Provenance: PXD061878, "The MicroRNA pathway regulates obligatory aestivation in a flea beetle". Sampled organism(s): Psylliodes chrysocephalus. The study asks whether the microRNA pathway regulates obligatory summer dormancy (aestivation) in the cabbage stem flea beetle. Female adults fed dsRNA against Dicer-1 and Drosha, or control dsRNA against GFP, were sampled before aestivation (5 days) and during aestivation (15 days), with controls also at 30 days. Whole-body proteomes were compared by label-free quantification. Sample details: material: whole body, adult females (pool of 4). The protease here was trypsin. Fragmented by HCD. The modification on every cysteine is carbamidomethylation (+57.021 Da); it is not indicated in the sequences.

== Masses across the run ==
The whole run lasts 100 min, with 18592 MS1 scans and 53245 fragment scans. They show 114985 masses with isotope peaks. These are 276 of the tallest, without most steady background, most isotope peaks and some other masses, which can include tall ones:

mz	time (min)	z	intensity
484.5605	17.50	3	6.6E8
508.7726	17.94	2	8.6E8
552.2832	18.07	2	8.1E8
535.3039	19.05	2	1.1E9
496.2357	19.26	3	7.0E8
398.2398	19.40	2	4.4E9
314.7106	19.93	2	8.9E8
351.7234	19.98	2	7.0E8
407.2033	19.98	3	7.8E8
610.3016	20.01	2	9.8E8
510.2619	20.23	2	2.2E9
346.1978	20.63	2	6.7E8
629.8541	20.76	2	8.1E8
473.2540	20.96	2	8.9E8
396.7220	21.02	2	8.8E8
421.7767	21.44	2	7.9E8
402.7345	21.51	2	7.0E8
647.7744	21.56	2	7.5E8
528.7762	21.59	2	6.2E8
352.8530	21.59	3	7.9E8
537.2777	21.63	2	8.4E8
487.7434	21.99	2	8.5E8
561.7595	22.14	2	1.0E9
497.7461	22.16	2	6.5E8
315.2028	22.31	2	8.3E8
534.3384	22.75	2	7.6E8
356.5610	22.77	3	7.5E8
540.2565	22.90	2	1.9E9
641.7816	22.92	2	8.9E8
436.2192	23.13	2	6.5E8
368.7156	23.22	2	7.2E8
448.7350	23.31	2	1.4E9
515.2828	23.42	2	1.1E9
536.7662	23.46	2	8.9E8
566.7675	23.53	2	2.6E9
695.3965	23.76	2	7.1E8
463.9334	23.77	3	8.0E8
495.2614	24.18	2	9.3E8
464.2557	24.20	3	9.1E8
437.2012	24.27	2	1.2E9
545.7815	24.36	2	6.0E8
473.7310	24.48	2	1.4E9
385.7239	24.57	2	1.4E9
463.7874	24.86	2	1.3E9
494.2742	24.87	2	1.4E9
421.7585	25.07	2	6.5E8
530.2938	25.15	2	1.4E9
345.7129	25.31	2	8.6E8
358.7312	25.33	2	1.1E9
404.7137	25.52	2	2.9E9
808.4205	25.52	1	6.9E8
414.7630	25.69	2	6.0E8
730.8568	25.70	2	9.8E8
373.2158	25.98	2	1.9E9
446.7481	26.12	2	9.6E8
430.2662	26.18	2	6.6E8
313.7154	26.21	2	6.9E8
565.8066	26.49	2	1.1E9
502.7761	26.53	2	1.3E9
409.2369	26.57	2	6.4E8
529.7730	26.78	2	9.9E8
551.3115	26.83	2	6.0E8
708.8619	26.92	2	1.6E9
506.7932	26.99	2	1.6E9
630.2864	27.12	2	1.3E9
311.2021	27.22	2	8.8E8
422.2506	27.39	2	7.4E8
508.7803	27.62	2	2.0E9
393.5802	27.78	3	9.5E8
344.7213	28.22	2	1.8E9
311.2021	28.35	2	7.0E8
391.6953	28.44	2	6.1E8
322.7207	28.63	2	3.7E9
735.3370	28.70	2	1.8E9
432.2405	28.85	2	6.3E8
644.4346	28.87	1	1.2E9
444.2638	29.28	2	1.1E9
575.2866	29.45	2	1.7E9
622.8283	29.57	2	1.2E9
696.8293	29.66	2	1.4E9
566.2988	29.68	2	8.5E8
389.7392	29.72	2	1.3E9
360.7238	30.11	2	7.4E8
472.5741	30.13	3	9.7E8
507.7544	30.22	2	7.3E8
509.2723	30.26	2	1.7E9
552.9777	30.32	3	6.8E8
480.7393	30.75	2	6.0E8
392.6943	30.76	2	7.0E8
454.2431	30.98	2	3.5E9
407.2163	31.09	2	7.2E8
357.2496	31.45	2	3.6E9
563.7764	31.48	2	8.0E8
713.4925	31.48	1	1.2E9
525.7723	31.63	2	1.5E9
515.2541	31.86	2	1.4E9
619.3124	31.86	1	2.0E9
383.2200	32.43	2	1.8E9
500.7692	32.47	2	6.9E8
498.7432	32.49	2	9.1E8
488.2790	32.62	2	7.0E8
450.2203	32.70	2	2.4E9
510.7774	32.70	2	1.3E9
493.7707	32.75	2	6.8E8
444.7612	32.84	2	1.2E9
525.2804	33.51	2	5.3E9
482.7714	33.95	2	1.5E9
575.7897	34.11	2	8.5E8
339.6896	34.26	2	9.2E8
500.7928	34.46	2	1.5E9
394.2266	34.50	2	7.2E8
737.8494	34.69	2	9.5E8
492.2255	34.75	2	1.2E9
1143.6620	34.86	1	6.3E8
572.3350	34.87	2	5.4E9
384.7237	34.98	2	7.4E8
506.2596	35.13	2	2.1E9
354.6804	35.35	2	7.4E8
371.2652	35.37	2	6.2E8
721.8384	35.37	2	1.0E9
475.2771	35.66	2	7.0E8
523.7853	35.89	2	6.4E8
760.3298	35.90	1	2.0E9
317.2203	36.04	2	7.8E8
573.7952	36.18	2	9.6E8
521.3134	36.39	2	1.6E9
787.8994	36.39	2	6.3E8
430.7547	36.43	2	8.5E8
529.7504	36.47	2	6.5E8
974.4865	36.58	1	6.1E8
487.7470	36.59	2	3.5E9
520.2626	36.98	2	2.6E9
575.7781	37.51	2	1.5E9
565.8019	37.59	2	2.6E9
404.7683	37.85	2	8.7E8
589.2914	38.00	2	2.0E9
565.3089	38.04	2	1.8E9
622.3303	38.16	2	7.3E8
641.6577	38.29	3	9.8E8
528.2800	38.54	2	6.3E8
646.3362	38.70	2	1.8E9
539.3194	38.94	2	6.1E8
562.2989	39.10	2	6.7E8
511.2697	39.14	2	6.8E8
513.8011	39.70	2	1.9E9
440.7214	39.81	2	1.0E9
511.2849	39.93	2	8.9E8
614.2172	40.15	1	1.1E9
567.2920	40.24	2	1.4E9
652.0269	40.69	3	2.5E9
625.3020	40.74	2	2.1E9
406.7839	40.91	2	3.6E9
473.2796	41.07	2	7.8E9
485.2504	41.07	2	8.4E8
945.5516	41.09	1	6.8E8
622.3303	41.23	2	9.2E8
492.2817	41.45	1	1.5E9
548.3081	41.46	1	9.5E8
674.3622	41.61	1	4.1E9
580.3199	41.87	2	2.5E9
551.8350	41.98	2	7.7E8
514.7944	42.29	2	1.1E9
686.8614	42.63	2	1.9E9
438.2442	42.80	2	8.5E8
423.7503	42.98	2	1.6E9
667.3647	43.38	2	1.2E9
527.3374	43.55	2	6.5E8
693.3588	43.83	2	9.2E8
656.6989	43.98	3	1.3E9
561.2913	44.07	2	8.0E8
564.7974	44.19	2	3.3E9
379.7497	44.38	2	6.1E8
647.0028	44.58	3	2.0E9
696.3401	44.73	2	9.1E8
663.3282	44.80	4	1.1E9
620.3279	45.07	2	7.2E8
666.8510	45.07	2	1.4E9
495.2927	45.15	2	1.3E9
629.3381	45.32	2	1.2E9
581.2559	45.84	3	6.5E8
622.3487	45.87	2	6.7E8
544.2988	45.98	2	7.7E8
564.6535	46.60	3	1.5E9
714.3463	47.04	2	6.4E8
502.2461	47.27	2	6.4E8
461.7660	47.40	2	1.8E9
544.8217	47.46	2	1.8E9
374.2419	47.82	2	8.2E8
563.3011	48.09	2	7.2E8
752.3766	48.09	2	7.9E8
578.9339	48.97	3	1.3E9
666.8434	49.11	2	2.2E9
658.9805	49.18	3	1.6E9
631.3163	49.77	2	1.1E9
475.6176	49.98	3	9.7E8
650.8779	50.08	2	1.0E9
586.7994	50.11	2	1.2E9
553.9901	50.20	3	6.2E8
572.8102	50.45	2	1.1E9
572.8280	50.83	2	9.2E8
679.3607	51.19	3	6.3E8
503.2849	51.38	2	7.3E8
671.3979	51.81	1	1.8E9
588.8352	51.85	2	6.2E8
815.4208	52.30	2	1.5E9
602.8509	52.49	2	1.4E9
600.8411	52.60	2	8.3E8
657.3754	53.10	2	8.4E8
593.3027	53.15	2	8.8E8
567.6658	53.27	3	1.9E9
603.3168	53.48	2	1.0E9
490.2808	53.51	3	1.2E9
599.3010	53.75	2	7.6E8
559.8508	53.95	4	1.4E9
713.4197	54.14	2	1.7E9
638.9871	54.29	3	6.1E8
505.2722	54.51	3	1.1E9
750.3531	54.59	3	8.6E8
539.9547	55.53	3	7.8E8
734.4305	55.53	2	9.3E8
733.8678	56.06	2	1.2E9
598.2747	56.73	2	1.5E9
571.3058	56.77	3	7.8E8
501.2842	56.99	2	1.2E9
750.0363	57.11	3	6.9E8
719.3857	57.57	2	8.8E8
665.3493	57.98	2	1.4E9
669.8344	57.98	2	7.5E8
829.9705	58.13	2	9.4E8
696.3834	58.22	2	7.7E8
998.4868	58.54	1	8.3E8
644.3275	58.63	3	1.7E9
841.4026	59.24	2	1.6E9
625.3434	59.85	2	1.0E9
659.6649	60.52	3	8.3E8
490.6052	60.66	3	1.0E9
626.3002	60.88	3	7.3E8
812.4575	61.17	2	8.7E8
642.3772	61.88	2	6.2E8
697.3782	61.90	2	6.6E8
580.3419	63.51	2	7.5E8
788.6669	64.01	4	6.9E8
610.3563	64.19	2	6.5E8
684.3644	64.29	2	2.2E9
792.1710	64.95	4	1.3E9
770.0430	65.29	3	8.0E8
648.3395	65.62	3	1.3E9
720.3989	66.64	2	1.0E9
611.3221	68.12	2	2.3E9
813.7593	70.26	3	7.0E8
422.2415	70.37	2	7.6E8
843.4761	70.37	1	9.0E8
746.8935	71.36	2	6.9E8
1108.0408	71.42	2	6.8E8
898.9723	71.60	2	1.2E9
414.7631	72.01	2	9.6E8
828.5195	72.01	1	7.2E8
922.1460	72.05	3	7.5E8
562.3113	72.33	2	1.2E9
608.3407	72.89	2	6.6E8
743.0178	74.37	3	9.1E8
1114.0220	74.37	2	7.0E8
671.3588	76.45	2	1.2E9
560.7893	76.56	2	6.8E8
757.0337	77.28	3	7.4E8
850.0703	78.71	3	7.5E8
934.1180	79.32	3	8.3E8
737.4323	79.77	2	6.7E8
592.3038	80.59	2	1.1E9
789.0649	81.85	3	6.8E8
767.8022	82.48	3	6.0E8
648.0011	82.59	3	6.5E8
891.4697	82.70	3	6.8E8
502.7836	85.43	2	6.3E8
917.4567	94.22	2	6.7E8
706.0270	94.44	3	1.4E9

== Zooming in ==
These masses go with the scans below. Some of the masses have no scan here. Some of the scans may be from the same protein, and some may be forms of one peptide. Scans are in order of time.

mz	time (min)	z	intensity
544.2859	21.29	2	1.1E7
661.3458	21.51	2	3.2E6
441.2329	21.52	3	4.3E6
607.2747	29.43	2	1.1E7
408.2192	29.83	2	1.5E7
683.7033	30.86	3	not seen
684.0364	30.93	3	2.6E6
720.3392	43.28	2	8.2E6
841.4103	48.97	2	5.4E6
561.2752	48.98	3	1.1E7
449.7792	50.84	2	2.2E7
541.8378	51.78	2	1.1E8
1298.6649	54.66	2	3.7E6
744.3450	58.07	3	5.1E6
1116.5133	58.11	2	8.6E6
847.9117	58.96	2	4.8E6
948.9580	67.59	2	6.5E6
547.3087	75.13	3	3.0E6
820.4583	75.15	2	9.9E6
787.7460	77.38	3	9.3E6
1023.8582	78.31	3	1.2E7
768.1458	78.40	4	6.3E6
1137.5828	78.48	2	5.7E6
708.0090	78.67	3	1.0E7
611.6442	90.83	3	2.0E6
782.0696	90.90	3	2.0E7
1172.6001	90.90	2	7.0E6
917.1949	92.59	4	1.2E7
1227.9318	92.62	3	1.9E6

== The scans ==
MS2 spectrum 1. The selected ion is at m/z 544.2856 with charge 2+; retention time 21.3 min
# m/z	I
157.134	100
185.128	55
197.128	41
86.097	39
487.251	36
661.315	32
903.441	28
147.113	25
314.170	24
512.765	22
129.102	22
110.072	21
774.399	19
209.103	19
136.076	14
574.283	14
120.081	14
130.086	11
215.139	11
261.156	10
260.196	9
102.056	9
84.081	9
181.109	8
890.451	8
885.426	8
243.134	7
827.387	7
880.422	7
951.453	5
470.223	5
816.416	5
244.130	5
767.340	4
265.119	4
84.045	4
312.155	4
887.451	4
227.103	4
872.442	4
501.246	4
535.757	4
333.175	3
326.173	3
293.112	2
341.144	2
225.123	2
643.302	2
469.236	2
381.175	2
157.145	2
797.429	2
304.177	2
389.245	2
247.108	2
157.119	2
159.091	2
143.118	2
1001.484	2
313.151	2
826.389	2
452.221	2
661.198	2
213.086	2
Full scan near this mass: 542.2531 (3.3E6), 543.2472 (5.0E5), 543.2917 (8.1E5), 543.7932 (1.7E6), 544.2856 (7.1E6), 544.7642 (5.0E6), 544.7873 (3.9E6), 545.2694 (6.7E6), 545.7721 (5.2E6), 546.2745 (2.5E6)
Best candidate: AIELSSPENK (99%)
Protein: Pulmonary surfactant-associated protein B (PSYICH_LOCUS5570, A0A9P0CT77)
Assigned peaks: 147.113 [y1] | 261.156 [y2] | 487.251 [y4] | 574.283 [y5] | 661.315 [y6] | 774.399 [y7] | 903.441 [y8] | 452.221 [y8^2] | 185.128 [b2] | 314.170 [b3] | 129.102 [y1-H2O] | 130.086 [y1-NH3] | 244.130 [y2-NH3] | 469.236 [y4-H2O] | 470.223 [y4-NH3] | 643.302 [y6-H2O] | 885.426 [y8-H2O] | 157.134 [a2] | 215.139 [internal IE-CO] | 225.123 [internal IE-H2O] | 227.103 [internal PE] | 243.134 [internal IE] | 341.144 [internal PEN] | 84.045 [immonium E-H2O] | 84.081 [immonium K-NH3] | 86.097 [immonium L/I] | 102.056 [immonium E]

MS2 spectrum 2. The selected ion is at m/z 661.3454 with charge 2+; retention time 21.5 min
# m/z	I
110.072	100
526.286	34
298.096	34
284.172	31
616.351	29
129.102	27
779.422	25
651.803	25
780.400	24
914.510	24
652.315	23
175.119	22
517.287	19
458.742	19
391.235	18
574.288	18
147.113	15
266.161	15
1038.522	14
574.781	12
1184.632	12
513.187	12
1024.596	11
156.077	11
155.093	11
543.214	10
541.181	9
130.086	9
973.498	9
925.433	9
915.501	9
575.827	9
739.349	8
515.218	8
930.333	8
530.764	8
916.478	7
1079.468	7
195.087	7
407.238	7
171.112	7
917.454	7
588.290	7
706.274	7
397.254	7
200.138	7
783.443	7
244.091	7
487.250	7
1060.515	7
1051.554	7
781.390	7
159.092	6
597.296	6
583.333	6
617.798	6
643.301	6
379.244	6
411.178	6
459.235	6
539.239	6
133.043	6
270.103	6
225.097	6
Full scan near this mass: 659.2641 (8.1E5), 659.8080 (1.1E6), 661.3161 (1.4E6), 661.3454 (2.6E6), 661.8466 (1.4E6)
Best candidate: HCIQTVWIHK (99%)
Protein: Pulmonary surfactant-associated protein B (PSYICH_LOCUS5570, A0A9P0CT77)
Assigned peaks: 147.113 [y1] | 284.172 [y2] | 397.254 [y3] | 583.333 [y4] | 783.443 [y6] | 1024.596 [y8] | 1184.632 [y9] | 298.096 [b2] | 411.178 [b3] | 539.239 [b4] | 739.349 [b6] | 925.433 [b7] | 1038.522 [b8] | 588.290 [b9^2] | 129.102 [y1-H2O] | 130.086 [y1-NH3] | 266.161 [y2-H2O] | 379.244 [y3-H2O] | 270.103 [a2] | 110.072 [immonium H] | 133.043 [immonium C(cam)] | 159.092 [immonium W]

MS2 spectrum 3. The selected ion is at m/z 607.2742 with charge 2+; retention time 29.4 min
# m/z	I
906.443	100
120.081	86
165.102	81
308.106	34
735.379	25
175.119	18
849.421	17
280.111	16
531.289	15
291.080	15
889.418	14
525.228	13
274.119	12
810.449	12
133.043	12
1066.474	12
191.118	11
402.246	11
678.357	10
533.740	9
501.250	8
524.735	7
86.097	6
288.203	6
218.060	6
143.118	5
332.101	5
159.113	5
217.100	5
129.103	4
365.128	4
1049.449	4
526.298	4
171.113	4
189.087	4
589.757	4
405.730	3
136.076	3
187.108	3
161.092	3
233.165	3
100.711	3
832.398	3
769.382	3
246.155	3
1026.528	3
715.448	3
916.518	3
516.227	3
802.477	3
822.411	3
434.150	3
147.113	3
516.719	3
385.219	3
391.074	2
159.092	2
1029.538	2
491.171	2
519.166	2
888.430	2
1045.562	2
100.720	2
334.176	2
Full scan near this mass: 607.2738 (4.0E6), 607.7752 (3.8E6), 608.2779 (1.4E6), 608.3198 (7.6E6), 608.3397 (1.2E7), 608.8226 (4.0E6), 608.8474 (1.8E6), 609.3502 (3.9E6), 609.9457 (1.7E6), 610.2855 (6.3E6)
Best candidate: FCGNGFENIR (99%)
Protein: Pulmonary surfactant-associated protein B (PSYICH_LOCUS5570, A0A9P0CT77)
Assigned peaks: 175.119 [y1] | 288.203 [y2] | 402.246 [y3] | 531.289 [y4] | 678.357 [y5] | 735.379 [y6] | 849.421 [y7] | 906.443 [y8] | 1066.474 [y9] | 533.740 [y9^2] | 308.106 [b2] | 365.128 [b3] | 385.219 [y3-NH3] | 832.398 [y7-NH3] | 888.430 [y8-H2O] | 889.418 [y8-NH3] | 1049.449 [y9-NH3] | 524.735 [y9-H2O^2] | 525.228 [y9-NH3^2] | 519.166 [b5-NH3] | 280.111 [a2] | 218.060 [internal CG] | 332.101 [internal CGN] | 86.097 [immonium L/I] | 120.081 [immonium F] | 133.043 [immonium C(cam)]

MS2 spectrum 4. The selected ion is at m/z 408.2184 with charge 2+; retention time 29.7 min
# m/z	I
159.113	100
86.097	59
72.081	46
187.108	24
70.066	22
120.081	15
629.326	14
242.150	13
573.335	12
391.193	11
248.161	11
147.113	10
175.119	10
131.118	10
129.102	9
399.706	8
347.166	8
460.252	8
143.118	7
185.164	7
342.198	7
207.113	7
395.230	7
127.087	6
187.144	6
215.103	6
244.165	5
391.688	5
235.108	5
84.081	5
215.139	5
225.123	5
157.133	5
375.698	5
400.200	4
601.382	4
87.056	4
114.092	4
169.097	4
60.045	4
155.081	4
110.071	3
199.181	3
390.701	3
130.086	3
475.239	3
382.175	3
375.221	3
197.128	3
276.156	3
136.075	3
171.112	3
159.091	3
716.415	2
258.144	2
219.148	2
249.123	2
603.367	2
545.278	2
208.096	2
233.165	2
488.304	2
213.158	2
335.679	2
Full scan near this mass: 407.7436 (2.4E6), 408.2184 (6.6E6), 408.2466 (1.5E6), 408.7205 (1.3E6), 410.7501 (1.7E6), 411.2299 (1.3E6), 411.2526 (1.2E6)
Best candidate: SVSFFTK (85%); none of these (15%)
Protein: Clathrin heavy chain (PSYICH_LOCUS11920, A0A9P0GDL2)
Assigned peaks: 147.113 [y1] | 248.161 [y2] | 395.230 [y3] | 629.326 [y5] | 187.108 [b2] | 129.102 [y1-H2O] | 130.086 [y1-NH3] | 169.097 [b2-H2O] | 60.045 [a1] | 159.113 [a2] | 399.706 [precursor-NH3^2] | 207.113 [internal SF-CO] | 235.108 [internal SF] | 249.123 [internal FT] | 382.175 [internal SFF] | 72.081 [immonium V] | 84.081 [immonium K-NH3] | 120.081 [immonium F]

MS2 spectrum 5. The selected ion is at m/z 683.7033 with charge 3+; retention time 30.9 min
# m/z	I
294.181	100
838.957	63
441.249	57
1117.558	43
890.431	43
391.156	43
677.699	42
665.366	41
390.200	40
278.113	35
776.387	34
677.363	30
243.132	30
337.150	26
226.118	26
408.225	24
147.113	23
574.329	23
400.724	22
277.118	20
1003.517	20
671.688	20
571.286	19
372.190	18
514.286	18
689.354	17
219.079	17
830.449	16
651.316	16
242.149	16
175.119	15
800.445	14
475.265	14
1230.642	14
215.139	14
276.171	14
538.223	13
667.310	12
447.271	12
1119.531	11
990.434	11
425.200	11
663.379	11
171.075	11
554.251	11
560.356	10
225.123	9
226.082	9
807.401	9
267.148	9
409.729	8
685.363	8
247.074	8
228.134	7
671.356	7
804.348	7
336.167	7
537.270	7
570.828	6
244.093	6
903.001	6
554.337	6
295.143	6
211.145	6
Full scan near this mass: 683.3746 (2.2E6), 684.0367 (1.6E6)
Best candidate: ENKPLVHINLNSDVSNVR with an M+1 precursor (99%)
Protein: Pulmonary surfactant-associated protein B (PSYICH_LOCUS5570, A0A9P0CT77)
Assigned peaks: 175.119 [y1] | 475.265 [y4] | 574.329 [y5] | 689.354 [y6] | 776.387 [y7] | 890.431 [y8] | 1003.517 [y9] | 1117.558 [y10] | 1230.642 [y11] | 838.957 [y15^2] | 903.001 [y16^2] | 244.093 [b2] | 372.190 [b3] | 409.729 [b7^2] | 830.449 [y15-NH3^2] | 226.082 [b2-H2O] | 226.118 [b4-H2O^2] | 663.379 [b6-H2O] | 800.445 [b7-H2O] | 400.724 [b7-H2O^2] | 514.286 [b9-H2O^2] | 570.828 [b10-H2O^2] | 677.363 [precursor-H2O^3] | 211.145 [internal PL] | 228.134 [internal IN] | 447.271 [internal PLVH] | 560.356 [internal PLVHI] | 677.699 [precursor-H2O^3+i]

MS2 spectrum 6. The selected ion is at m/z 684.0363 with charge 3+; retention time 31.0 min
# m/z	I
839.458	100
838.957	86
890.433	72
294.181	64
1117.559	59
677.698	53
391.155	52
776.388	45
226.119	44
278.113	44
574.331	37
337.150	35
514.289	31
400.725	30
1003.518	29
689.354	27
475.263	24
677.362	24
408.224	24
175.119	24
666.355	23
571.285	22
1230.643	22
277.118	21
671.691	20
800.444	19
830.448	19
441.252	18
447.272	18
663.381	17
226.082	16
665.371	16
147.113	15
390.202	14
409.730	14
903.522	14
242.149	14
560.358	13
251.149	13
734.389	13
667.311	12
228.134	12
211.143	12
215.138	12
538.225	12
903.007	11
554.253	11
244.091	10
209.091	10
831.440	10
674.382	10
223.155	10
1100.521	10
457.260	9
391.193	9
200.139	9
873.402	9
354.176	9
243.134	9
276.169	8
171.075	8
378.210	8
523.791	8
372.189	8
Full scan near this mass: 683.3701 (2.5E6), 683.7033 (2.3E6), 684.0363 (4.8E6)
Best candidate: ENKPLVHINLNSDVSNVR with an M+2 precursor (99%)
Protein: Pulmonary surfactant-associated protein B (PSYICH_LOCUS5570, A0A9P0CT77)
Assigned peaks: 175.119 [y1] | 475.263 [y4] | 574.331 [y5] | 689.354 [y6] | 776.388 [y7] | 890.433 [y8] | 1003.518 [y9] | 1117.559 [y10] | 1230.643 [y11] | 838.957 [y15^2] | 903.007 [y16^2] | 244.091 [b2] | 372.189 [b3] | 409.730 [b7^2] | 873.402 [y8-NH3] | 830.448 [y15-NH3^2] | 226.082 [b2-H2O] | 354.176 [b3-H2O] | 226.119 [b4-H2O^2] | 663.381 [b6-H2O] | 800.444 [b7-H2O] | 400.725 [b7-H2O^2] | 514.289 [b9-H2O^2] | 677.362 [precursor-H2O^3] | 677.698 [precursor-NH3^3] | 200.139 [internal IN-CO] | 211.143 [internal PL] | 223.155 [internal HI-CO] | 228.134 [internal IN] | 251.149 [internal HI] | 447.272 [internal PLVH] | 560.358 [internal PLVHI] | 839.458 [y15^2+i]

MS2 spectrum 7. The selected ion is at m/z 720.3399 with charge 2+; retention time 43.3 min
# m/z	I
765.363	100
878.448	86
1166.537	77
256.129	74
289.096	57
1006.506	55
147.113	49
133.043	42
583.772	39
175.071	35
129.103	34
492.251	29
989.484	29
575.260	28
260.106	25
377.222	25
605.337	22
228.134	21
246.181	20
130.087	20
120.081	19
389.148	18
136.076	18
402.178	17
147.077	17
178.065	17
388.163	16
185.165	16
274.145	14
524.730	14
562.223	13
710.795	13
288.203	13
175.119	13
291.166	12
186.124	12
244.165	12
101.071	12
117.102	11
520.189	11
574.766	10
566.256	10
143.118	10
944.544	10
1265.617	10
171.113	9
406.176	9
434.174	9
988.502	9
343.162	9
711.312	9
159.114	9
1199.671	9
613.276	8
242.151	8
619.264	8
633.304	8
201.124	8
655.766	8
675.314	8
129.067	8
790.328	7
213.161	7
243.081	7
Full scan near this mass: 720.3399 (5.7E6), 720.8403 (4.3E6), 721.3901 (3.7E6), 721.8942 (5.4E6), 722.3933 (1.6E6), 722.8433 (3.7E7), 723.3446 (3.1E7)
Best candidate: SSVCQICLDMVK (99%)
Protein: Pulmonary surfactant-associated protein B (PSYICH_LOCUS5570, A0A9P0CT77)
Assigned peaks: 147.113 [y1] | 246.181 [y2] | 377.222 [y3] | 492.251 [y4] | 605.337 [y5] | 765.363 [y6] | 878.448 [y7] | 1006.506 [y8] | 1166.537 [y9] | 583.772 [y9^2] | 1265.617 [y10] | 633.304 [y10^2] | 175.071 [b2] | 434.174 [b4] | 675.314 [b6] | 129.103 [y1-H2O] | 130.087 [y1-NH3] | 988.502 [y8-H2O] | 989.484 [y8-NH3] | 574.766 [y9-H2O^2] | 575.260 [y9-NH3^2] | 256.129 [b3-H2O] | 147.077 [a2] | 406.176 [a4] | 242.151 [internal QI] | 260.106 [internal VC] | 289.096 [internal CQ] | 388.163 [internal VCQ] | 389.148 [internal CLD] | 402.178 [internal CQI] | 520.189 [internal CLDM] | 101.071 [immonium Q] | 133.043 [immonium C(cam)]

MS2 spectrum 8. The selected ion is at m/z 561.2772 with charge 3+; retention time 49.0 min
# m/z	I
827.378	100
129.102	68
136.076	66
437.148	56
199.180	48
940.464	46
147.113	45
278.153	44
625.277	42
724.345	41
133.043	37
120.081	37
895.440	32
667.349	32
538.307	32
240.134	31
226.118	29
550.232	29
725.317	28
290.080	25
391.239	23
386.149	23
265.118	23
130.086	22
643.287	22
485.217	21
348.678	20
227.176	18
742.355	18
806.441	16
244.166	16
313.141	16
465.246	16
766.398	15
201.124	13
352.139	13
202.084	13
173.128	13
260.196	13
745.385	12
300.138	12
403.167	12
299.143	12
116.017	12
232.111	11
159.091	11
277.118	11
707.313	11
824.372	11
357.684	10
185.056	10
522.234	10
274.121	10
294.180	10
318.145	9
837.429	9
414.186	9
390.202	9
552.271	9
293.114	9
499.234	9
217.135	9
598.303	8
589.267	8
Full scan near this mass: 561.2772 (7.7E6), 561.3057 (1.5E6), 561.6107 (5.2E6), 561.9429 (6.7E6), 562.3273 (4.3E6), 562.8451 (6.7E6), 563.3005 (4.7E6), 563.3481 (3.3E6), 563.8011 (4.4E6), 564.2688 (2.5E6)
Best candidate: EKPQCVLCEFIMK (99%)
Protein: Pulmonary surfactant-associated protein B (PSYICH_LOCUS5570, A0A9P0CT77)
Assigned peaks: 147.113 [y1] | 278.153 [y2] | 391.239 [y3] | 538.307 [y4] | 667.349 [y5] | 827.378 [y6] | 940.464 [y7] | 643.287 [b5] | 742.355 [b6] | 129.102 [y1-H2O] | 130.086 [y1-NH3] | 240.134 [b2-H2O] | 465.246 [b4-H2O] | 625.277 [b5-H2O] | 313.141 [b5-H2O^2] | 724.345 [b6-H2O] | 837.429 [b7-H2O] | 499.234 [b8-H2O^2] | 226.118 [internal PQ] | 274.121 [internal LC] | 277.118 [internal EF] | 290.080 [internal CE] | 386.149 [internal PQC] | 390.202 [internal EFI] | 403.167 [internal LCE] | 437.148 [internal CEF] | 485.217 [internal PQCV] | 550.232 [internal LCEF] | 598.303 [internal PQCVL] | 120.081 [immonium F] | 133.043 [immonium C(cam)]

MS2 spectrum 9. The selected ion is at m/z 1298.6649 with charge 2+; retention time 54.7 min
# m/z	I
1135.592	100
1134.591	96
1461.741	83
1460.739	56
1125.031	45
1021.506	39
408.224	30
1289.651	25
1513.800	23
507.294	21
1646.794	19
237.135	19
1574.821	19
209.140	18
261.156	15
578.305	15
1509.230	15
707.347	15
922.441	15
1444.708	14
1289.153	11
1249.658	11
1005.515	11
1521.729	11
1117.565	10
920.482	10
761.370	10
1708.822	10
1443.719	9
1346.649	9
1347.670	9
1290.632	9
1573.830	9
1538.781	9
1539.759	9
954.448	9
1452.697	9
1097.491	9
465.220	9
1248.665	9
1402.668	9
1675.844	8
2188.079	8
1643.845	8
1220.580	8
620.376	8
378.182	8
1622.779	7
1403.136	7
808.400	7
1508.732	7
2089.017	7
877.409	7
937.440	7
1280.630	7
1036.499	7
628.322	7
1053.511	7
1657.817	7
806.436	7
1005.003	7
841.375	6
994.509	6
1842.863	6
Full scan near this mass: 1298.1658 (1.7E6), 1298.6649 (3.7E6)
Best candidate: HVGGNIETNVIPDN(+0.98)TINGEIVFNK with an M+1 precursor (75%); HVGGNIETNVIPDNTINGEIVFNK with an M+2 precursor (10%)
Protein: Pulmonary surfactant-associated protein B (PSYICH_LOCUS5570, A0A9P0CT77)
Assigned peaks, taking the likeliest candidate: 261.156 [y2] | 408.224 [y3] | 507.294 [y4] | 620.376 [y5] | 806.436 [y7] | 920.482 [y8] | 1249.658 [y11] | 1461.741 [y13] | 1574.821 [y14] | 237.135 [b2] | 465.220 [b5] | 578.305 [b6] | 707.347 [b7] | 808.400 [b8] | 922.441 [b9] | 1021.506 [b10] | 1134.591 [b11] | 1675.844 [b16] | 2089.017 [b20] | 2188.079 [b21] | 1443.719 [y13-H2O] | 1444.708 [y13-NH3] | 1117.565 [b11-NH3] | 1657.817 [b16-H2O] | 1036.499 [b20-NH3^2] | 209.140 [a2] | 1289.153 [precursor-H2O^2] | 1289.651 [precursor-NH3^2] | 1135.592 [b11+i]

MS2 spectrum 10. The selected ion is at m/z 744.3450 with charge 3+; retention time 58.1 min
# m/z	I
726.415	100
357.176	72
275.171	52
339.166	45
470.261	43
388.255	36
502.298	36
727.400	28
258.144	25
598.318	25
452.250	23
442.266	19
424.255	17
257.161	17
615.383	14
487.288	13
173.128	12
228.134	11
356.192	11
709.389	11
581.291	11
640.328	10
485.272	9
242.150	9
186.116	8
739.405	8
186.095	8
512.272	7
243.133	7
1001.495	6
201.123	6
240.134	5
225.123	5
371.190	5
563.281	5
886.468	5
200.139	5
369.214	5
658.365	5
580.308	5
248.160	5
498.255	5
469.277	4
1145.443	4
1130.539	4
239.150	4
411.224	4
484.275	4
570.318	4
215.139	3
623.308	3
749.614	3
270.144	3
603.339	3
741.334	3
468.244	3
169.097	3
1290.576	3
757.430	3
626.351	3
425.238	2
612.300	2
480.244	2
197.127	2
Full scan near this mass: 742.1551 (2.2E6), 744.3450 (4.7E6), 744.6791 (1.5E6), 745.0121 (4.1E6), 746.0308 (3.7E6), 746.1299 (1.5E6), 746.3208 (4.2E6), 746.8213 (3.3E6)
Best candidate: SLPATLDNECEDFVQTYTK (99%)
Protein: Pulmonary surfactant-associated protein B (PSYICH_LOCUS5570, A0A9P0CT77)
Assigned peaks: 248.160 [y2] | 411.224 [y3] | 512.272 [y4] | 640.328 [y5] | 739.405 [y6] | 886.468 [y7] | 1001.495 [y8] | 1130.539 [y9] | 1290.576 [y10] | 201.123 [b2] | 369.214 [b4] | 470.261 [b5] | 623.308 [y5-NH3] | 452.250 [b5-H2O] | 173.128 [a2] | 442.266 [a5]

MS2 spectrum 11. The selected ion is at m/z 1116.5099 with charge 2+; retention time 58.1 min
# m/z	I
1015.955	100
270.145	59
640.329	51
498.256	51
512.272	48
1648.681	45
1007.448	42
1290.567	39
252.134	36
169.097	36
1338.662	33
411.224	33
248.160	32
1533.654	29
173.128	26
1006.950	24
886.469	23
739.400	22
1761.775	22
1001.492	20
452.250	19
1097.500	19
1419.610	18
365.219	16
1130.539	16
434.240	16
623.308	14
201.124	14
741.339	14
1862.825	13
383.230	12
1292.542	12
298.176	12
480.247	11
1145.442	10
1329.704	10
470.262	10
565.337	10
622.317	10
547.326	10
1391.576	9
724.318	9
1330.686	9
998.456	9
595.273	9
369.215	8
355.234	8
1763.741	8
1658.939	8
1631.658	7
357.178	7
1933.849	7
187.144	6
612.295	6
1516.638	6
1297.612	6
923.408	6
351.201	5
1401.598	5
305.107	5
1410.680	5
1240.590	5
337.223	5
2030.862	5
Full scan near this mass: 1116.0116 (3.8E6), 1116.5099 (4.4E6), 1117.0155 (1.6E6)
Best candidate: SLPATLDNECEDFVQTYTK with an M+1 precursor (99%)
Protein: Pulmonary surfactant-associated protein B (PSYICH_LOCUS5570, A0A9P0CT77)
Assigned peaks: 248.160 [y2] | 411.224 [y3] | 512.272 [y4] | 640.329 [y5] | 739.400 [y6] | 886.469 [y7] | 1001.492 [y8] | 1130.539 [y9] | 1290.567 [y10] | 1419.610 [y11] | 1533.654 [y12] | 1648.681 [y13] | 1761.775 [y14] | 1862.825 [y15] | 1933.849 [y16] | 1015.955 [y17^2] | 201.124 [b2] | 298.176 [b3] | 369.215 [b4] | 470.262 [b5] | 622.317 [y5-H2O] | 623.308 [y5-NH3] | 1401.598 [y11-H2O] | 1516.638 [y12-NH3] | 1631.658 [y13-NH3] | 1006.950 [y17-H2O^2] | 1007.448 [y17-NH3^2] | 351.201 [b4-H2O] | 452.250 [b5-H2O] | 565.337 [b6-H2O] | 173.128 [a2] | 169.097 [internal PA] | 252.134 [internal PAT-H2O] | 270.145 [internal PAT] | 383.230 [internal LPAT] | 498.256 [internal PATLD] | 612.295 [internal PATLDN]

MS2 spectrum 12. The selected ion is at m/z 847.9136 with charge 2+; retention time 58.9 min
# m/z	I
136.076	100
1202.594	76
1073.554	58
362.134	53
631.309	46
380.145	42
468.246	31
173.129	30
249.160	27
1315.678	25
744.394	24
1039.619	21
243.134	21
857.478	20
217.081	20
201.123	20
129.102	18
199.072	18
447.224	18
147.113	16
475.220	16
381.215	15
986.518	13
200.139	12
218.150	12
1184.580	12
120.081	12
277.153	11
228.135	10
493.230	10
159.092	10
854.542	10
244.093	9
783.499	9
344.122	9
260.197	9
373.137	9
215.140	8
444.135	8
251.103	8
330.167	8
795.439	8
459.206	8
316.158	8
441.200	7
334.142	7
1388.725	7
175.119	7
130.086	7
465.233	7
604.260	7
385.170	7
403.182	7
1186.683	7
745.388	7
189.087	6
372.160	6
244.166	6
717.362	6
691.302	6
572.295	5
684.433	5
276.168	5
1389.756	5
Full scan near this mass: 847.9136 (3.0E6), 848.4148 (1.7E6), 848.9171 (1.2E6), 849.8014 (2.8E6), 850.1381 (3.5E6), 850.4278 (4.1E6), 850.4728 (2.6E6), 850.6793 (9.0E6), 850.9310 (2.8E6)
Best candidate: ESYIESELIYSYAK (99%)
Protein: Clathrin heavy chain (PSYICH_LOCUS11920, A0A9P0GDL2)
Assigned peaks: 147.113 [y1] | 218.150 [y2] | 381.215 [y3] | 468.246 [y4] | 631.309 [y5] | 744.394 [y6] | 857.478 [y7] | 986.518 [y8] | 1073.554 [y9] | 1202.594 [y10] | 1315.678 [y11] | 217.081 [b2] | 380.145 [b3] | 493.230 [b4] | 129.102 [y1-H2O] | 130.086 [y1-NH3] | 200.139 [y2-H2O] | 201.123 [y2-NH3] | 1184.580 [y10-H2O] | 199.072 [b2-H2O] | 362.134 [b3-H2O] | 475.220 [b4-H2O] | 604.260 [b5-H2O] | 189.087 [a2] | 465.233 [a4] | 215.140 [internal IE-CO] | 243.134 [internal IE] | 249.160 [internal YI-CO] | 251.103 [internal SY] | 277.153 [internal YI] | 330.167 [internal IES] | 459.206 [internal IESE] | 136.076 [immonium Y]

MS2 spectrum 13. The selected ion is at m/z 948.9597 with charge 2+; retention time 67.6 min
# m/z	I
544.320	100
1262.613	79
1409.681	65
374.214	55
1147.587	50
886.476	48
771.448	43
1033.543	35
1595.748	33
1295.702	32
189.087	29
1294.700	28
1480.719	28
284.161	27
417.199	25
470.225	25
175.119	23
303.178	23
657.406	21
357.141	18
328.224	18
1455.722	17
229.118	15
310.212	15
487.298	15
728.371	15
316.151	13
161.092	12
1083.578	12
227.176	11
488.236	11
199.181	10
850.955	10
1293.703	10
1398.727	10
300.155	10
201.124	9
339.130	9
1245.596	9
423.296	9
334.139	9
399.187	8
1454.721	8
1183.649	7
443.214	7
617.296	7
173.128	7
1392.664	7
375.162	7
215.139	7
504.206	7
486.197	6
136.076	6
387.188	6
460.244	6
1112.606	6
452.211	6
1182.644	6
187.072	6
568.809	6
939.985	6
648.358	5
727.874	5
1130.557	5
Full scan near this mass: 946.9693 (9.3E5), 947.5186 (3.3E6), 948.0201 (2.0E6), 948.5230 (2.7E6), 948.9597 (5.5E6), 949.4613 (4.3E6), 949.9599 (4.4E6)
Best candidate: TSIDAFDNFDNIGLAQR (99%)
Protein: Clathrin heavy chain (PSYICH_LOCUS11920, A0A9P0GDL2)
Assigned peaks: 175.119 [y1] | 303.178 [y2] | 374.214 [y3] | 487.298 [y4] | 544.320 [y5] | 657.406 [y6] | 771.448 [y7] | 886.476 [y8] | 1033.543 [y9] | 1147.587 [y10] | 1262.613 [y11] | 1409.681 [y12] | 1480.719 [y13] | 1595.748 [y14] | 189.087 [b2] | 417.199 [b4] | 488.236 [b5] | 1130.557 [y10-NH3] | 1245.596 [y11-NH3] | 1392.664 [y12-NH3] | 284.161 [b3-H2O] | 399.187 [b4-H2O] | 470.225 [b5-H2O] | 617.296 [b6-H2O] | 161.092 [a2] | 460.244 [a5] | 173.128 [internal SI-CO] | 187.072 [internal DA] | 201.124 [internal SI] | 229.118 [internal ID] | 300.155 [internal IDA] | 316.151 [internal SID] | 334.139 [internal DAF] | 387.188 [internal SIDA]

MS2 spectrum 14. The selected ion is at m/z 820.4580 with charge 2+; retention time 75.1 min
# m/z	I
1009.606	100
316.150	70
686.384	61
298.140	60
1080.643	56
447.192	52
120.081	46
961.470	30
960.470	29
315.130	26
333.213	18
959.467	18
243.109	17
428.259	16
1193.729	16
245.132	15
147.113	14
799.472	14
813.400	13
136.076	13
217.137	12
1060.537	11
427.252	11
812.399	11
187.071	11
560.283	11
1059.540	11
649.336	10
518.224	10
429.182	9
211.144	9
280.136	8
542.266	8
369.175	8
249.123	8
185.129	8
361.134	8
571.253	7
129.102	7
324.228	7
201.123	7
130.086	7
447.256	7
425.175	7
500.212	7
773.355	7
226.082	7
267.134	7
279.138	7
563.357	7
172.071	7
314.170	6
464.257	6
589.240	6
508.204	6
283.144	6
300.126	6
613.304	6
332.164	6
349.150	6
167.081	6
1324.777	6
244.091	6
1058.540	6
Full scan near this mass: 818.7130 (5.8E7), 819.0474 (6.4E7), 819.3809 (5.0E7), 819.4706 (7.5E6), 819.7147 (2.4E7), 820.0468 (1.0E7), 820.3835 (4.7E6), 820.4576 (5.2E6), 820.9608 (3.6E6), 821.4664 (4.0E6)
Best candidate: DSIMIAPLLPAASVNK (99%)
Protein: Pulmonary surfactant-associated protein B (PSYICH_LOCUS5570, A0A9P0CT77)
Assigned peaks: 147.113 [y1] | 447.256 [y4] | 686.384 [y7] | 799.472 [y8] | 1009.606 [y10] | 1080.643 [y11] | 1193.729 [y12] | 1324.777 [y13] | 316.150 [b3] | 447.192 [b4] | 129.102 [y1-H2O] | 130.086 [y1-NH3] | 298.140 [b3-H2O] | 429.182 [b4-H2O] | 542.266 [b5-H2O] | 613.304 [b6-H2O] | 185.129 [internal IA] | 201.123 [internal SI] | 211.144 [internal PL] | 217.137 [internal IM-CO] | 245.132 [internal IM] | 324.228 [internal PLL] | 332.164 [internal SIM] | 563.357 [internal PLLPAA]

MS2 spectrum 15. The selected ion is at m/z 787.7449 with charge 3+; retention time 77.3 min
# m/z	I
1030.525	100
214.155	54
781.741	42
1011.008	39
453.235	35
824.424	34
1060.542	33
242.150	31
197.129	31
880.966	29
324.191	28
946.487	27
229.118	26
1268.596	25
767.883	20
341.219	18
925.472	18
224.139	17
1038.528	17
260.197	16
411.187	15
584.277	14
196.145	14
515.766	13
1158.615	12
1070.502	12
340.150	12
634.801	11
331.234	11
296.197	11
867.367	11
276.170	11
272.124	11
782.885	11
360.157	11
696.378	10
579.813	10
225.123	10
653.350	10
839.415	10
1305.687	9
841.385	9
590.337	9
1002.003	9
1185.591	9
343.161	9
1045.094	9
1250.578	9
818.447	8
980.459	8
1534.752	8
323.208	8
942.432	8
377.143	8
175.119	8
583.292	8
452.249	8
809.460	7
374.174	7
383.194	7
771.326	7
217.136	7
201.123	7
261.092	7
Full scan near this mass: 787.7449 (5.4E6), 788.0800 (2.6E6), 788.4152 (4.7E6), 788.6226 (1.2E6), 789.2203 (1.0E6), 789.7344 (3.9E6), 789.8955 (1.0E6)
Best candidate: QLVEMLLNDFKPDEVCVALK (99%)
Protein: Pulmonary surfactant-associated protein B (PSYICH_LOCUS5570, A0A9P0CT77)
Assigned peaks: 260.197 [y2] | 331.234 [y3] | 590.337 [y5] | 818.447 [y7] | 1030.525 [y9] | 515.766 [y9^2] | 1158.615 [y10] | 579.813 [y10^2] | 1305.687 [y11] | 653.350 [y11^2] | 1534.752 [y13] | 767.883 [y13^2] | 824.424 [y14^2] | 880.966 [y15^2] | 946.487 [y16^2] | 1011.008 [y17^2] | 1060.542 [y18^2] | 242.150 [b2] | 341.219 [b3] | 1002.003 [y17-H2O^2] | 224.139 [b2-H2O] | 225.123 [b2-NH3] | 323.208 [b3-H2O] | 324.191 [b3-NH3] | 452.249 [b4-H2O] | 453.235 [b4-NH3] | 583.292 [b5-H2O] | 584.277 [b5-NH3] | 696.378 [b6-H2O] | 809.460 [b7-H2O] | 1038.528 [b9-H2O] | 1185.591 [b10-H2O] | 214.155 [a2] | 781.741 [precursor-H2O^3] | 201.123 [internal VE-CO] | 229.118 [internal VE] | 261.092 [internal EM] | 276.170 [internal FK] | 343.161 [internal LND] | 360.157 [internal VEM] | 374.174 [internal EML] | 377.143 [internal NDF]

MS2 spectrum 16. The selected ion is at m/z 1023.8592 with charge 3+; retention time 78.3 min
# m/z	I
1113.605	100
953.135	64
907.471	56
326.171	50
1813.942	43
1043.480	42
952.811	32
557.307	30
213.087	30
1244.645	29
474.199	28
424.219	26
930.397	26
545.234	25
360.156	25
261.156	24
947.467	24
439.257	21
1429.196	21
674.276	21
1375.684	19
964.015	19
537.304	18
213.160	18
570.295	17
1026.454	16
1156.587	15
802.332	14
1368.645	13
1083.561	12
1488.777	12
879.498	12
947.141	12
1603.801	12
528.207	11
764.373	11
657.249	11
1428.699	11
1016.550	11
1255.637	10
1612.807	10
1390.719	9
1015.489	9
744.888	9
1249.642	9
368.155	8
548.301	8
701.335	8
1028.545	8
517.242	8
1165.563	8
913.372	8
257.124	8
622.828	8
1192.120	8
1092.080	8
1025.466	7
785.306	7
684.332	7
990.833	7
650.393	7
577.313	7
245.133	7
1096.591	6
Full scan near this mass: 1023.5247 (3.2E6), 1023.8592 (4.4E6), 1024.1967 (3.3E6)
Best candidate: VLPDFNAEQQLPIDLMMPHTQILYNK with an M+1 precursor (95%)
Protein: Pulmonary surfactant-associated protein B (PSYICH_LOCUS5570, A0A9P0CT77)
Assigned peaks: 261.156 [y2] | 424.219 [y3] | 537.304 [y4] | 650.393 [y5] | 879.498 [y7] | 1016.550 [y8] | 1113.605 [y9] | 557.307 [y9^2] | 1244.645 [y10] | 622.828 [y10^2] | 1375.684 [y11] | 1488.777 [y12] | 744.888 [y12^2] | 1603.801 [y13] | 1813.942 [y15] | 907.471 [y15^2] | 964.015 [y16^2] | 1092.080 [y18^2] | 1156.587 [y19^2] | 1192.120 [y20^2] | 1428.699 [y24^2] | 952.811 [y24^3] | 213.160 [b2] | 1255.637 [b11] | 1096.591 [y9-NH3] | 548.301 [y9-H2O^2] | 1083.561 [y18-NH3^2] | 213.087 [internal PD] | 245.133 [internal LM] | 257.124 [internal QQ] | 326.171 [internal LPD] | 360.156 [internal PDF] | 439.257 [internal LPID] | 474.199 [internal PDFN] | 545.234 [internal PDFNA] | 570.295 [internal PIDLM] | 577.313 [internal PHTQI] | 674.276 [internal PDFNAE] | 701.335 [internal PIDLMM] | 1429.196 [y24^2+i]

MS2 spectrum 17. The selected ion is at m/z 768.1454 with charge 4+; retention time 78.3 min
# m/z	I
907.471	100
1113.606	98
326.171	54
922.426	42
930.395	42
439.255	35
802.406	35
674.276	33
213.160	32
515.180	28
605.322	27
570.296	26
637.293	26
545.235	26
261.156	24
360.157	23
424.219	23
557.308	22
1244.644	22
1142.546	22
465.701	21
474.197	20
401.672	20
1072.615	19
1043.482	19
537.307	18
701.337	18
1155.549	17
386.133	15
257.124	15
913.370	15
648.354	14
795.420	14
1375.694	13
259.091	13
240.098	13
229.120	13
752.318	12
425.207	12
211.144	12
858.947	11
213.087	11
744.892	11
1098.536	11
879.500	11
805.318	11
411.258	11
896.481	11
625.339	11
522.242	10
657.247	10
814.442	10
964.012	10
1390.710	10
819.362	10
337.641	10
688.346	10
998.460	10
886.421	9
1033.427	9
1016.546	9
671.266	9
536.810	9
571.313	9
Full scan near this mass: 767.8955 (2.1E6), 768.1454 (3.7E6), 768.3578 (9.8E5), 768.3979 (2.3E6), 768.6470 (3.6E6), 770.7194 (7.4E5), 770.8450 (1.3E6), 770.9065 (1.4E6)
Best candidate: VLPDFNAEQQLPIDLMMPHTQILYNK with an M+1 precursor (99%)
Protein: Pulmonary surfactant-associated protein B (PSYICH_LOCUS5570, A0A9P0CT77)
Assigned peaks: 261.156 [y2] | 424.219 [y3] | 537.307 [y4] | 879.500 [y7] | 1016.546 [y8] | 1113.606 [y9] | 557.308 [y9^2] | 1244.644 [y10] | 1375.694 [y11] | 688.346 [y11^2] | 744.892 [y12^2] | 802.406 [y13^2] | 858.947 [y14^2] | 907.471 [y15^2] | 605.322 [y15^3] | 964.012 [y16^2] | 213.160 [b2] | 886.421 [b8] | 1142.546 [b10] | 326.171 [internal LPD] | 360.157 [internal PDF] | 439.255 [internal LPID] | 474.197 [internal PDFN] | 545.235 [internal PDFNA] | 570.296 [internal PIDLM] | 674.276 [internal PDFNAE] | 701.337 [internal PIDLMM]

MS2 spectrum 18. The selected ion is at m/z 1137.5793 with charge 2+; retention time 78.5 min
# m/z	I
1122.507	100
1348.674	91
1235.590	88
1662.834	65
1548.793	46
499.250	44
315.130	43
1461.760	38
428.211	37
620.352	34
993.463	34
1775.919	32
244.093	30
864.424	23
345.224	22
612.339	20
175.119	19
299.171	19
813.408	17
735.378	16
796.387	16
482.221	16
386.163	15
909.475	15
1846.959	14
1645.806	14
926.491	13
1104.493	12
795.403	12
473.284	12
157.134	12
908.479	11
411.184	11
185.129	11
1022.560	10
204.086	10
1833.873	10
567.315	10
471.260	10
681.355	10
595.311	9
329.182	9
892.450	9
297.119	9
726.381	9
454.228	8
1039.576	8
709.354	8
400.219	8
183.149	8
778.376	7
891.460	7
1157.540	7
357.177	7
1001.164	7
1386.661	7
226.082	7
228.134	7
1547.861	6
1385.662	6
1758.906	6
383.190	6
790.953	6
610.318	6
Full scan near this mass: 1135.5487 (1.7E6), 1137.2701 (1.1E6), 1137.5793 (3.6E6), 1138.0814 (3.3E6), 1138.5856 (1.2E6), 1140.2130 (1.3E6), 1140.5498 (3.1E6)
Best candidate: AINEALNSLLIEEEDFQGLR (99%)
Protein: Clathrin heavy chain (PSYICH_LOCUS11920, A0A9P0GDL2)
Assigned peaks: 175.119 [y1] | 345.224 [y3] | 473.284 [y4] | 620.352 [y5] | 735.378 [y6] | 864.424 [y7] | 993.463 [y8] | 1122.507 [y9] | 1235.590 [y10] | 1348.674 [y11] | 1461.760 [y12] | 1548.793 [y13] | 1662.834 [y14] | 1775.919 [y15] | 1846.959 [y16] | 185.129 [b2] | 299.171 [b3] | 428.211 [b4] | 499.250 [b5] | 612.339 [b6] | 726.381 [b7] | 813.408 [b8] | 926.491 [b9] | 1039.576 [b10] | 1104.493 [y9-H2O] | 1645.806 [y14-NH3] | 1758.906 [y15-NH3] | 411.184 [b4-NH3] | 482.221 [b5-NH3] | 595.311 [b6-NH3] | 709.354 [b7-NH3] | 795.403 [b8-H2O] | 796.387 [b8-NH3] | 908.479 [b9-H2O] | 909.475 [b9-NH3] | 1022.560 [b10-NH3] | 157.134 [a2] | 400.219 [a4] | 471.260 [a5] | 226.082 [internal NE-H2O] | 228.134 [internal IN] | 244.093 [internal NE] | 297.119 [internal NEA-H2O] | 315.130 [internal NEA] | 357.177 [internal INE]

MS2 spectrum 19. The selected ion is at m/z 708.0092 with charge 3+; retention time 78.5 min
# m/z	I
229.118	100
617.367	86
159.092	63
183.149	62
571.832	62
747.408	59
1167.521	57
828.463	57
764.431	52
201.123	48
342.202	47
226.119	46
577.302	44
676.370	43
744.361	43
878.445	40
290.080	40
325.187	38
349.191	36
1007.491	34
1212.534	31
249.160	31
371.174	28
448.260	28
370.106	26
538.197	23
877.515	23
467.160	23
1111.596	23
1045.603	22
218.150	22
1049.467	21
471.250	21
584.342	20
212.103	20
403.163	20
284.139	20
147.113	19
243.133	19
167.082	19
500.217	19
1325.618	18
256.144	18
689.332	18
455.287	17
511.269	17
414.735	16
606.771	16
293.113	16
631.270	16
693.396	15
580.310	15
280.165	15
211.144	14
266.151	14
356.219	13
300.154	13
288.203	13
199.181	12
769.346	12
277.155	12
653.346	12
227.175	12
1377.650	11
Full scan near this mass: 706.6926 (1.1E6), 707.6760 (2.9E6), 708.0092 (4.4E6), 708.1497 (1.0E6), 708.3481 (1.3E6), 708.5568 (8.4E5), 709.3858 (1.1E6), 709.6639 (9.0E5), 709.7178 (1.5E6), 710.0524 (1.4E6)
Best candidate: VEILECPICEMAVEVMAK with an M+1 precursor (99%)
Protein: Pulmonary surfactant-associated protein B (PSYICH_LOCUS5570, A0A9P0CT77)
Assigned peaks: 147.113 [y1] | 218.150 [y2] | 349.191 [y3] | 448.260 [y4] | 577.302 [y5] | 676.370 [y6] | 747.408 [y7] | 878.445 [y8] | 1007.491 [y9] | 1167.521 [y10] | 1377.650 [y12] | 689.332 [y12^2] | 769.346 [y13^2] | 229.118 [b2] | 342.202 [b3] | 455.287 [b4] | 744.361 [b6] | 201.123 [a2] | 300.154 [internal AVE] | 356.219 [internal EIL] | 371.174 [internal CPI] | 403.163 [internal LEC] | 500.217 [internal LECP]

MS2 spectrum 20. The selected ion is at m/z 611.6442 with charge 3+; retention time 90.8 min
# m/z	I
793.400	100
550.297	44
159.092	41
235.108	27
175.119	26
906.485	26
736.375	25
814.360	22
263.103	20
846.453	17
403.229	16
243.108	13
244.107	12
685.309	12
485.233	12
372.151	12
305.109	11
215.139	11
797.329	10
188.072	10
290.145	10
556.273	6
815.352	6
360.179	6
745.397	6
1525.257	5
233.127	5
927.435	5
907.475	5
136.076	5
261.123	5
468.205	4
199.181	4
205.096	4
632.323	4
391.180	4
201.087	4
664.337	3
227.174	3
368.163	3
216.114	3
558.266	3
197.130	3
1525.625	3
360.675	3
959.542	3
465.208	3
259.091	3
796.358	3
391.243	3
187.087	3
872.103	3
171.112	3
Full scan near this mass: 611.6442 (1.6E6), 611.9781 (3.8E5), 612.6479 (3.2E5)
Best candidate: NQELAEELLGWFLDR (99%)
Protein: Clathrin heavy chain (PSYICH_LOCUS11920, A0A9P0GDL2)
Assigned peaks: 175.119 [y1] | 290.145 [y2] | 403.229 [y3] | 550.297 [y4] | 736.375 [y5] | 793.400 [y6] | 906.485 [y7] | 243.108 [b2] | 372.151 [b3] | 485.233 [b4] | 556.273 [b5] | 685.309 [b6] | 814.360 [b7] | 927.435 [b8] | 360.179 [y5-NH3^2] | 468.205 [b4-NH3] | 796.358 [b7-H2O] | 797.329 [b7-NH3] | 171.112 [internal LG] | 199.181 [internal LL-CO] | 201.087 [internal AE] | 216.114 [internal GW-CO] | 227.174 [internal LL] | 244.107 [internal GW] | 259.091 [internal EE] | 159.092 [immonium W]

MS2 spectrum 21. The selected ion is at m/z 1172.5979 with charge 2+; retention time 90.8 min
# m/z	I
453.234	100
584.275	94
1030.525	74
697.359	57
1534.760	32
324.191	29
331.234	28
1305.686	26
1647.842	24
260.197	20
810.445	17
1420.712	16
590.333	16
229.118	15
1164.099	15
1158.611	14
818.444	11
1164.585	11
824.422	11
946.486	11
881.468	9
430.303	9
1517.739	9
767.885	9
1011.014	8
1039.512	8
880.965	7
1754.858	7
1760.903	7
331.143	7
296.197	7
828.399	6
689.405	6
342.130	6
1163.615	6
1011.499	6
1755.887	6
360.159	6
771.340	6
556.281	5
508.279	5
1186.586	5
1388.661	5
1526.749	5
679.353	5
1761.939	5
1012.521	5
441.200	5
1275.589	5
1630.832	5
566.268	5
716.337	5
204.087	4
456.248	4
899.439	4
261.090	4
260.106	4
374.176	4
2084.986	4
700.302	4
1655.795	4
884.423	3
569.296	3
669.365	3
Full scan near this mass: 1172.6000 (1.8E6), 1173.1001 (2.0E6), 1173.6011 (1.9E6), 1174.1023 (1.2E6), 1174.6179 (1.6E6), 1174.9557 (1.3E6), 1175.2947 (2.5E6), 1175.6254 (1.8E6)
Relative to scan 15, the neutral mass is about 17.03 Da lighter. Recurring here: that scan's y10, y11, y13, y13^2, y14^2, y15^2, y16^2 and y17^2. Shifted by that mass: scan 15's b3 to 324.191.
Best candidate: (-17.03)-QLVEMLLNDFKPDEVCVALK (99%)
Protein: Pulmonary surfactant-associated protein B (PSYICH_LOCUS5570, A0A9P0CT77)
Assigned peaks: 260.197 [y2] | 331.234 [y3] | 430.303 [y4] | 590.333 [y5] | 689.405 [y6] | 818.444 [y7] | 1030.525 [y9] | 1158.611 [y10] | 1305.686 [y11] | 1420.712 [y12] | 1534.760 [y13] | 767.885 [y13^2] | 1647.842 [y14] | 824.422 [y14^2] | 880.965 [y15^2] | 946.486 [y16^2] | 1011.014 [y17^2] | 324.191 [b3] | 453.234 [b4] | 584.275 [b5] | 697.359 [b6] | 810.445 [b7] | 1039.512 [b9] | 1186.586 [b10] | 1526.749 [b13] | 1655.795 [b14] | 828.399 [b14^2] | 1754.858 [b15] | 2084.986 [b18] | 1012.521 [y9-H2O] | 1517.739 [y13-NH3] | 566.268 [b5-H2O] | 679.353 [b6-H2O] | 296.197 [a3] | 556.281 [a5] | 669.365 [a6] | 1164.099 [precursor-NH3^2] | 229.118 [internal VE] | 260.106 [internal VC] | 261.090 [internal EM] | 331.143 [internal CVA] | 342.130 [internal PDE] | 360.159 [internal VEM] | 374.176 [internal EML] | 441.200 [internal PDEV] | 456.248 [internal LLND] | 700.302 [internal PDEVCV] | 881.468 [y15^2+i]

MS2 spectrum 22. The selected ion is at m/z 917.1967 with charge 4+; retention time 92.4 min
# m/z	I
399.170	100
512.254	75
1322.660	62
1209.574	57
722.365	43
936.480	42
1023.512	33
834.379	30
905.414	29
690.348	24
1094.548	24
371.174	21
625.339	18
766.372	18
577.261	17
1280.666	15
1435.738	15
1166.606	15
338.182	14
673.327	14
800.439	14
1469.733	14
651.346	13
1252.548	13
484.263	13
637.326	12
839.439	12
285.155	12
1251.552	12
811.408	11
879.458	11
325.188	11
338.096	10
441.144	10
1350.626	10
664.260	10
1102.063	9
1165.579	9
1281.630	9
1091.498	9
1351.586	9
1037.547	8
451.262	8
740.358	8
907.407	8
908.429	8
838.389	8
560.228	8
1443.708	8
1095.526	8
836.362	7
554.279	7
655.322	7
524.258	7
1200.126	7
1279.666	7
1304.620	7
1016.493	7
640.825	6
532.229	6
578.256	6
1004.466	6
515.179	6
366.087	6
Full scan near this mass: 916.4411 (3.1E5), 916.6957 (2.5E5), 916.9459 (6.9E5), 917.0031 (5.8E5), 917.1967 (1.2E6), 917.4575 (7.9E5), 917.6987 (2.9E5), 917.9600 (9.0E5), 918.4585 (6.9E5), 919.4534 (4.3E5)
Best candidate: IADNYIPDLIDTLASQMNPQVVCSVAGLCNNEK with an M+3 precursor (85%); none of these (15%)
Protein: Pulmonary surfactant-associated protein B (PSYICH_LOCUS5570, A0A9P0CT77)
Assigned peaks: 664.260 [y5] | 834.379 [y7] | 905.414 [y8] | 1004.466 [y9] | 1091.498 [y10] | 1251.552 [y11] | 1350.626 [y12] | 577.261 [b5] | 690.348 [b6] | 560.228 [b5-NH3] | 673.327 [b6-NH3] | 1252.548 [y11+i]

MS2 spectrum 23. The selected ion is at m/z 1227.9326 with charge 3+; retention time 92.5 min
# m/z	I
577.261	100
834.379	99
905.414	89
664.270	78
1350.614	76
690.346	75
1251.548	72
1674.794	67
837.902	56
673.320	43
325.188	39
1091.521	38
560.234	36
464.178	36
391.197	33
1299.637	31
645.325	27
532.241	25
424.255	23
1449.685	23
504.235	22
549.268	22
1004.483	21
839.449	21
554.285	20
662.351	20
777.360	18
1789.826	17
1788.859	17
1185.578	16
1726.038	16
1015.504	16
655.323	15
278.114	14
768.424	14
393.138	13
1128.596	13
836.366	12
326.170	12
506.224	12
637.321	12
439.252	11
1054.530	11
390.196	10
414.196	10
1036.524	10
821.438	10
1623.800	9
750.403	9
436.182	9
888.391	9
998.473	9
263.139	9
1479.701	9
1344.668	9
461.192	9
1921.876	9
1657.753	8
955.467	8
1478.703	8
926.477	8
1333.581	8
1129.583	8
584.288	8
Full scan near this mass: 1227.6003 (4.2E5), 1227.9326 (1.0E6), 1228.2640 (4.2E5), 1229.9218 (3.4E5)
Best candidate: IADNYIPDLIDTLASQM(+15.99)NPQVVCSVAGLCNNEK with an M+3 precursor (70%); IADNYIPDLIDTLASQM(+15.99)N(+0.98)PQVVCSVAGLCNNEK with an M+2 precursor (15%)
Protein: Pulmonary surfactant-associated protein B (PSYICH_LOCUS5570, A0A9P0CT77)
Assigned peaks, taking the likeliest candidate: 390.196 [y3] | 504.235 [y4] | 664.270 [y5] | 777.360 [y6] | 834.379 [y7] | 905.414 [y8] | 1004.483 [y9] | 1091.521 [y10] | 1251.548 [y11] | 1350.614 [y12] | 1449.685 [y13] | 1674.794 [y15] | 837.902 [y15^2] | 414.196 [b4] | 577.261 [b5] | 690.346 [b6] | 1015.504 [b9] | 1128.596 [b10] | 1344.668 [b12] | 888.391 [y8-NH3] | 1333.581 [y12-NH3] | 1657.753 [y15-NH3] | 560.234 [b5-NH3] | 673.320 [b6-NH3] | 998.473 [b9-NH3] | 549.268 [a5] | 662.351 [a6] | 278.114 [internal NY] | 325.188 [internal PQV] | 326.170 [internal IPD] | 391.197 [internal NYI] | 393.138 [internal DNY] | 424.255 [internal PQVV] | 439.252 [internal IPDL] | 464.178 [internal ADNY] | 506.224 [internal DNYI] | 554.285 [internal PDLID] | 584.288 [internal PQVVC]

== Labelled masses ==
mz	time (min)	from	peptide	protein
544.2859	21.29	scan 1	AIELSSPENK	Pulmonary surfactant-associated protein B (A0A9P0CT77)
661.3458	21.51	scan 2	HCIQTVWIHK	Pulmonary surfactant-associated protein B (A0A9P0CT77)
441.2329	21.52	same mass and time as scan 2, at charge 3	HCIQTVWIHK	Pulmonary surfactant-associated protein B (A0A9P0CT77)
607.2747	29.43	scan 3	FCGNGFENIR	Pulmonary surfactant-associated protein B (A0A9P0CT77)
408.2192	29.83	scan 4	SVSFFTK	Clathrin heavy chain (A0A9P0GDL2)
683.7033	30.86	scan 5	ENKPLVHINLNSDVSNVR with an M+1 precursor	Pulmonary surfactant-associated protein B (A0A9P0CT77)
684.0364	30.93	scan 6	ENKPLVHINLNSDVSNVR with an M+2 precursor	Pulmonary surfactant-associated protein B (A0A9P0CT77)
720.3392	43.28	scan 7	SSVCQICLDMVK	Pulmonary surfactant-associated protein B (A0A9P0CT77)
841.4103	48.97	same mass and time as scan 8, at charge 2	EKPQCVLCEFIMK	Pulmonary surfactant-associated protein B (A0A9P0CT77)
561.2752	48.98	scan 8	EKPQCVLCEFIMK	Pulmonary surfactant-associated protein B (A0A9P0CT77)
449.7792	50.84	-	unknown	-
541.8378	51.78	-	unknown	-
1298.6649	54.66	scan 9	HVGGNIETNVIPDN(+0.98)TINGEIVFNK with an M+1 precursor (uncertain)	Pulmonary surfactant-associated protein B (A0A9P0CT77)
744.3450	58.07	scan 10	SLPATLDNECEDFVQTYTK	Pulmonary surfactant-associated protein B (A0A9P0CT77)
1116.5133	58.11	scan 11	SLPATLDNECEDFVQTYTK with an M+1 precursor	Pulmonary surfactant-associated protein B (A0A9P0CT77)
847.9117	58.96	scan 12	ESYIESELIYSYAK	Clathrin heavy chain (A0A9P0GDL2)
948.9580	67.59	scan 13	TSIDAFDNFDNIGLAQR	Clathrin heavy chain (A0A9P0GDL2)
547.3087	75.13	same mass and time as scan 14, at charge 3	DSIMIAPLLPAASVNK	Pulmonary surfactant-associated protein B (A0A9P0CT77)
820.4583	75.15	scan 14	DSIMIAPLLPAASVNK	Pulmonary surfactant-associated protein B (A0A9P0CT77)
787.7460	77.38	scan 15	QLVEMLLNDFKPDEVCVALK	Pulmonary surfactant-associated protein B (A0A9P0CT77)
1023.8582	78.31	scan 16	VLPDFNAEQQLPIDLMMPHTQILYNK with an M+1 precursor	Pulmonary surfactant-associated protein B (A0A9P0CT77)
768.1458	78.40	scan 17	VLPDFNAEQQLPIDLMMPHTQILYNK with an M+1 precursor	Pulmonary surfactant-associated protein B (A0A9P0CT77)
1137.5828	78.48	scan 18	AINEALNSLLIEEEDFQGLR	Clathrin heavy chain (A0A9P0GDL2)
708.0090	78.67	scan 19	VEILECPICEMAVEVMAK with an M+1 precursor	Pulmonary surfactant-associated protein B (A0A9P0CT77)
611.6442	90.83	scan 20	NQELAEELLGWFLDR	Clathrin heavy chain (A0A9P0GDL2)
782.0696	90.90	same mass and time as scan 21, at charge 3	(-17.03)-QLVEMLLNDFKPDEVCVALK	Pulmonary surfactant-associated protein B (A0A9P0CT77)
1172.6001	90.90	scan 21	(-17.03)-QLVEMLLNDFKPDEVCVALK	Pulmonary surfactant-associated protein B (A0A9P0CT77)
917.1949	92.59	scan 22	IADNYIPDLIDTLASQMNPQVVCSVAGLCNNEK with an M+3 precursor	Pulmonary surfactant-associated protein B (A0A9P0CT77)
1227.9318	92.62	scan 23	IADNYIPDLIDTLASQM(+15.99)NPQVVCSVAGLCNNEK with an M+3 precursor (uncertain)	Pulmonary surfactant-associated protein B (A0A9P0CT77)

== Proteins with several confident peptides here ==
- Scans 1, 2, 3, 5, 6, 7, 8, 9, 10, 11, 14, 15, 16, 17, 19, 21, 22 and 23: 13 peptides of Pulmonary surfactant-associated protein B (PSYICH_LOCUS5570, A0A9P0CT77). These scans cover residues 61-70, 77-88, 126-158, 365-434, 563-601, 619-642, 649-661 and 725-752 of its 823 residues.
- Scans 4, 12, 13, 18 and 20: 5 peptides of Clathrin heavy chain (PSYICH_LOCUS11920, A0A9P0GDL2). These scans cover residues 1173-1186, 1442-1448, 1469-1505 and 1553-1567 of its 1684 residues.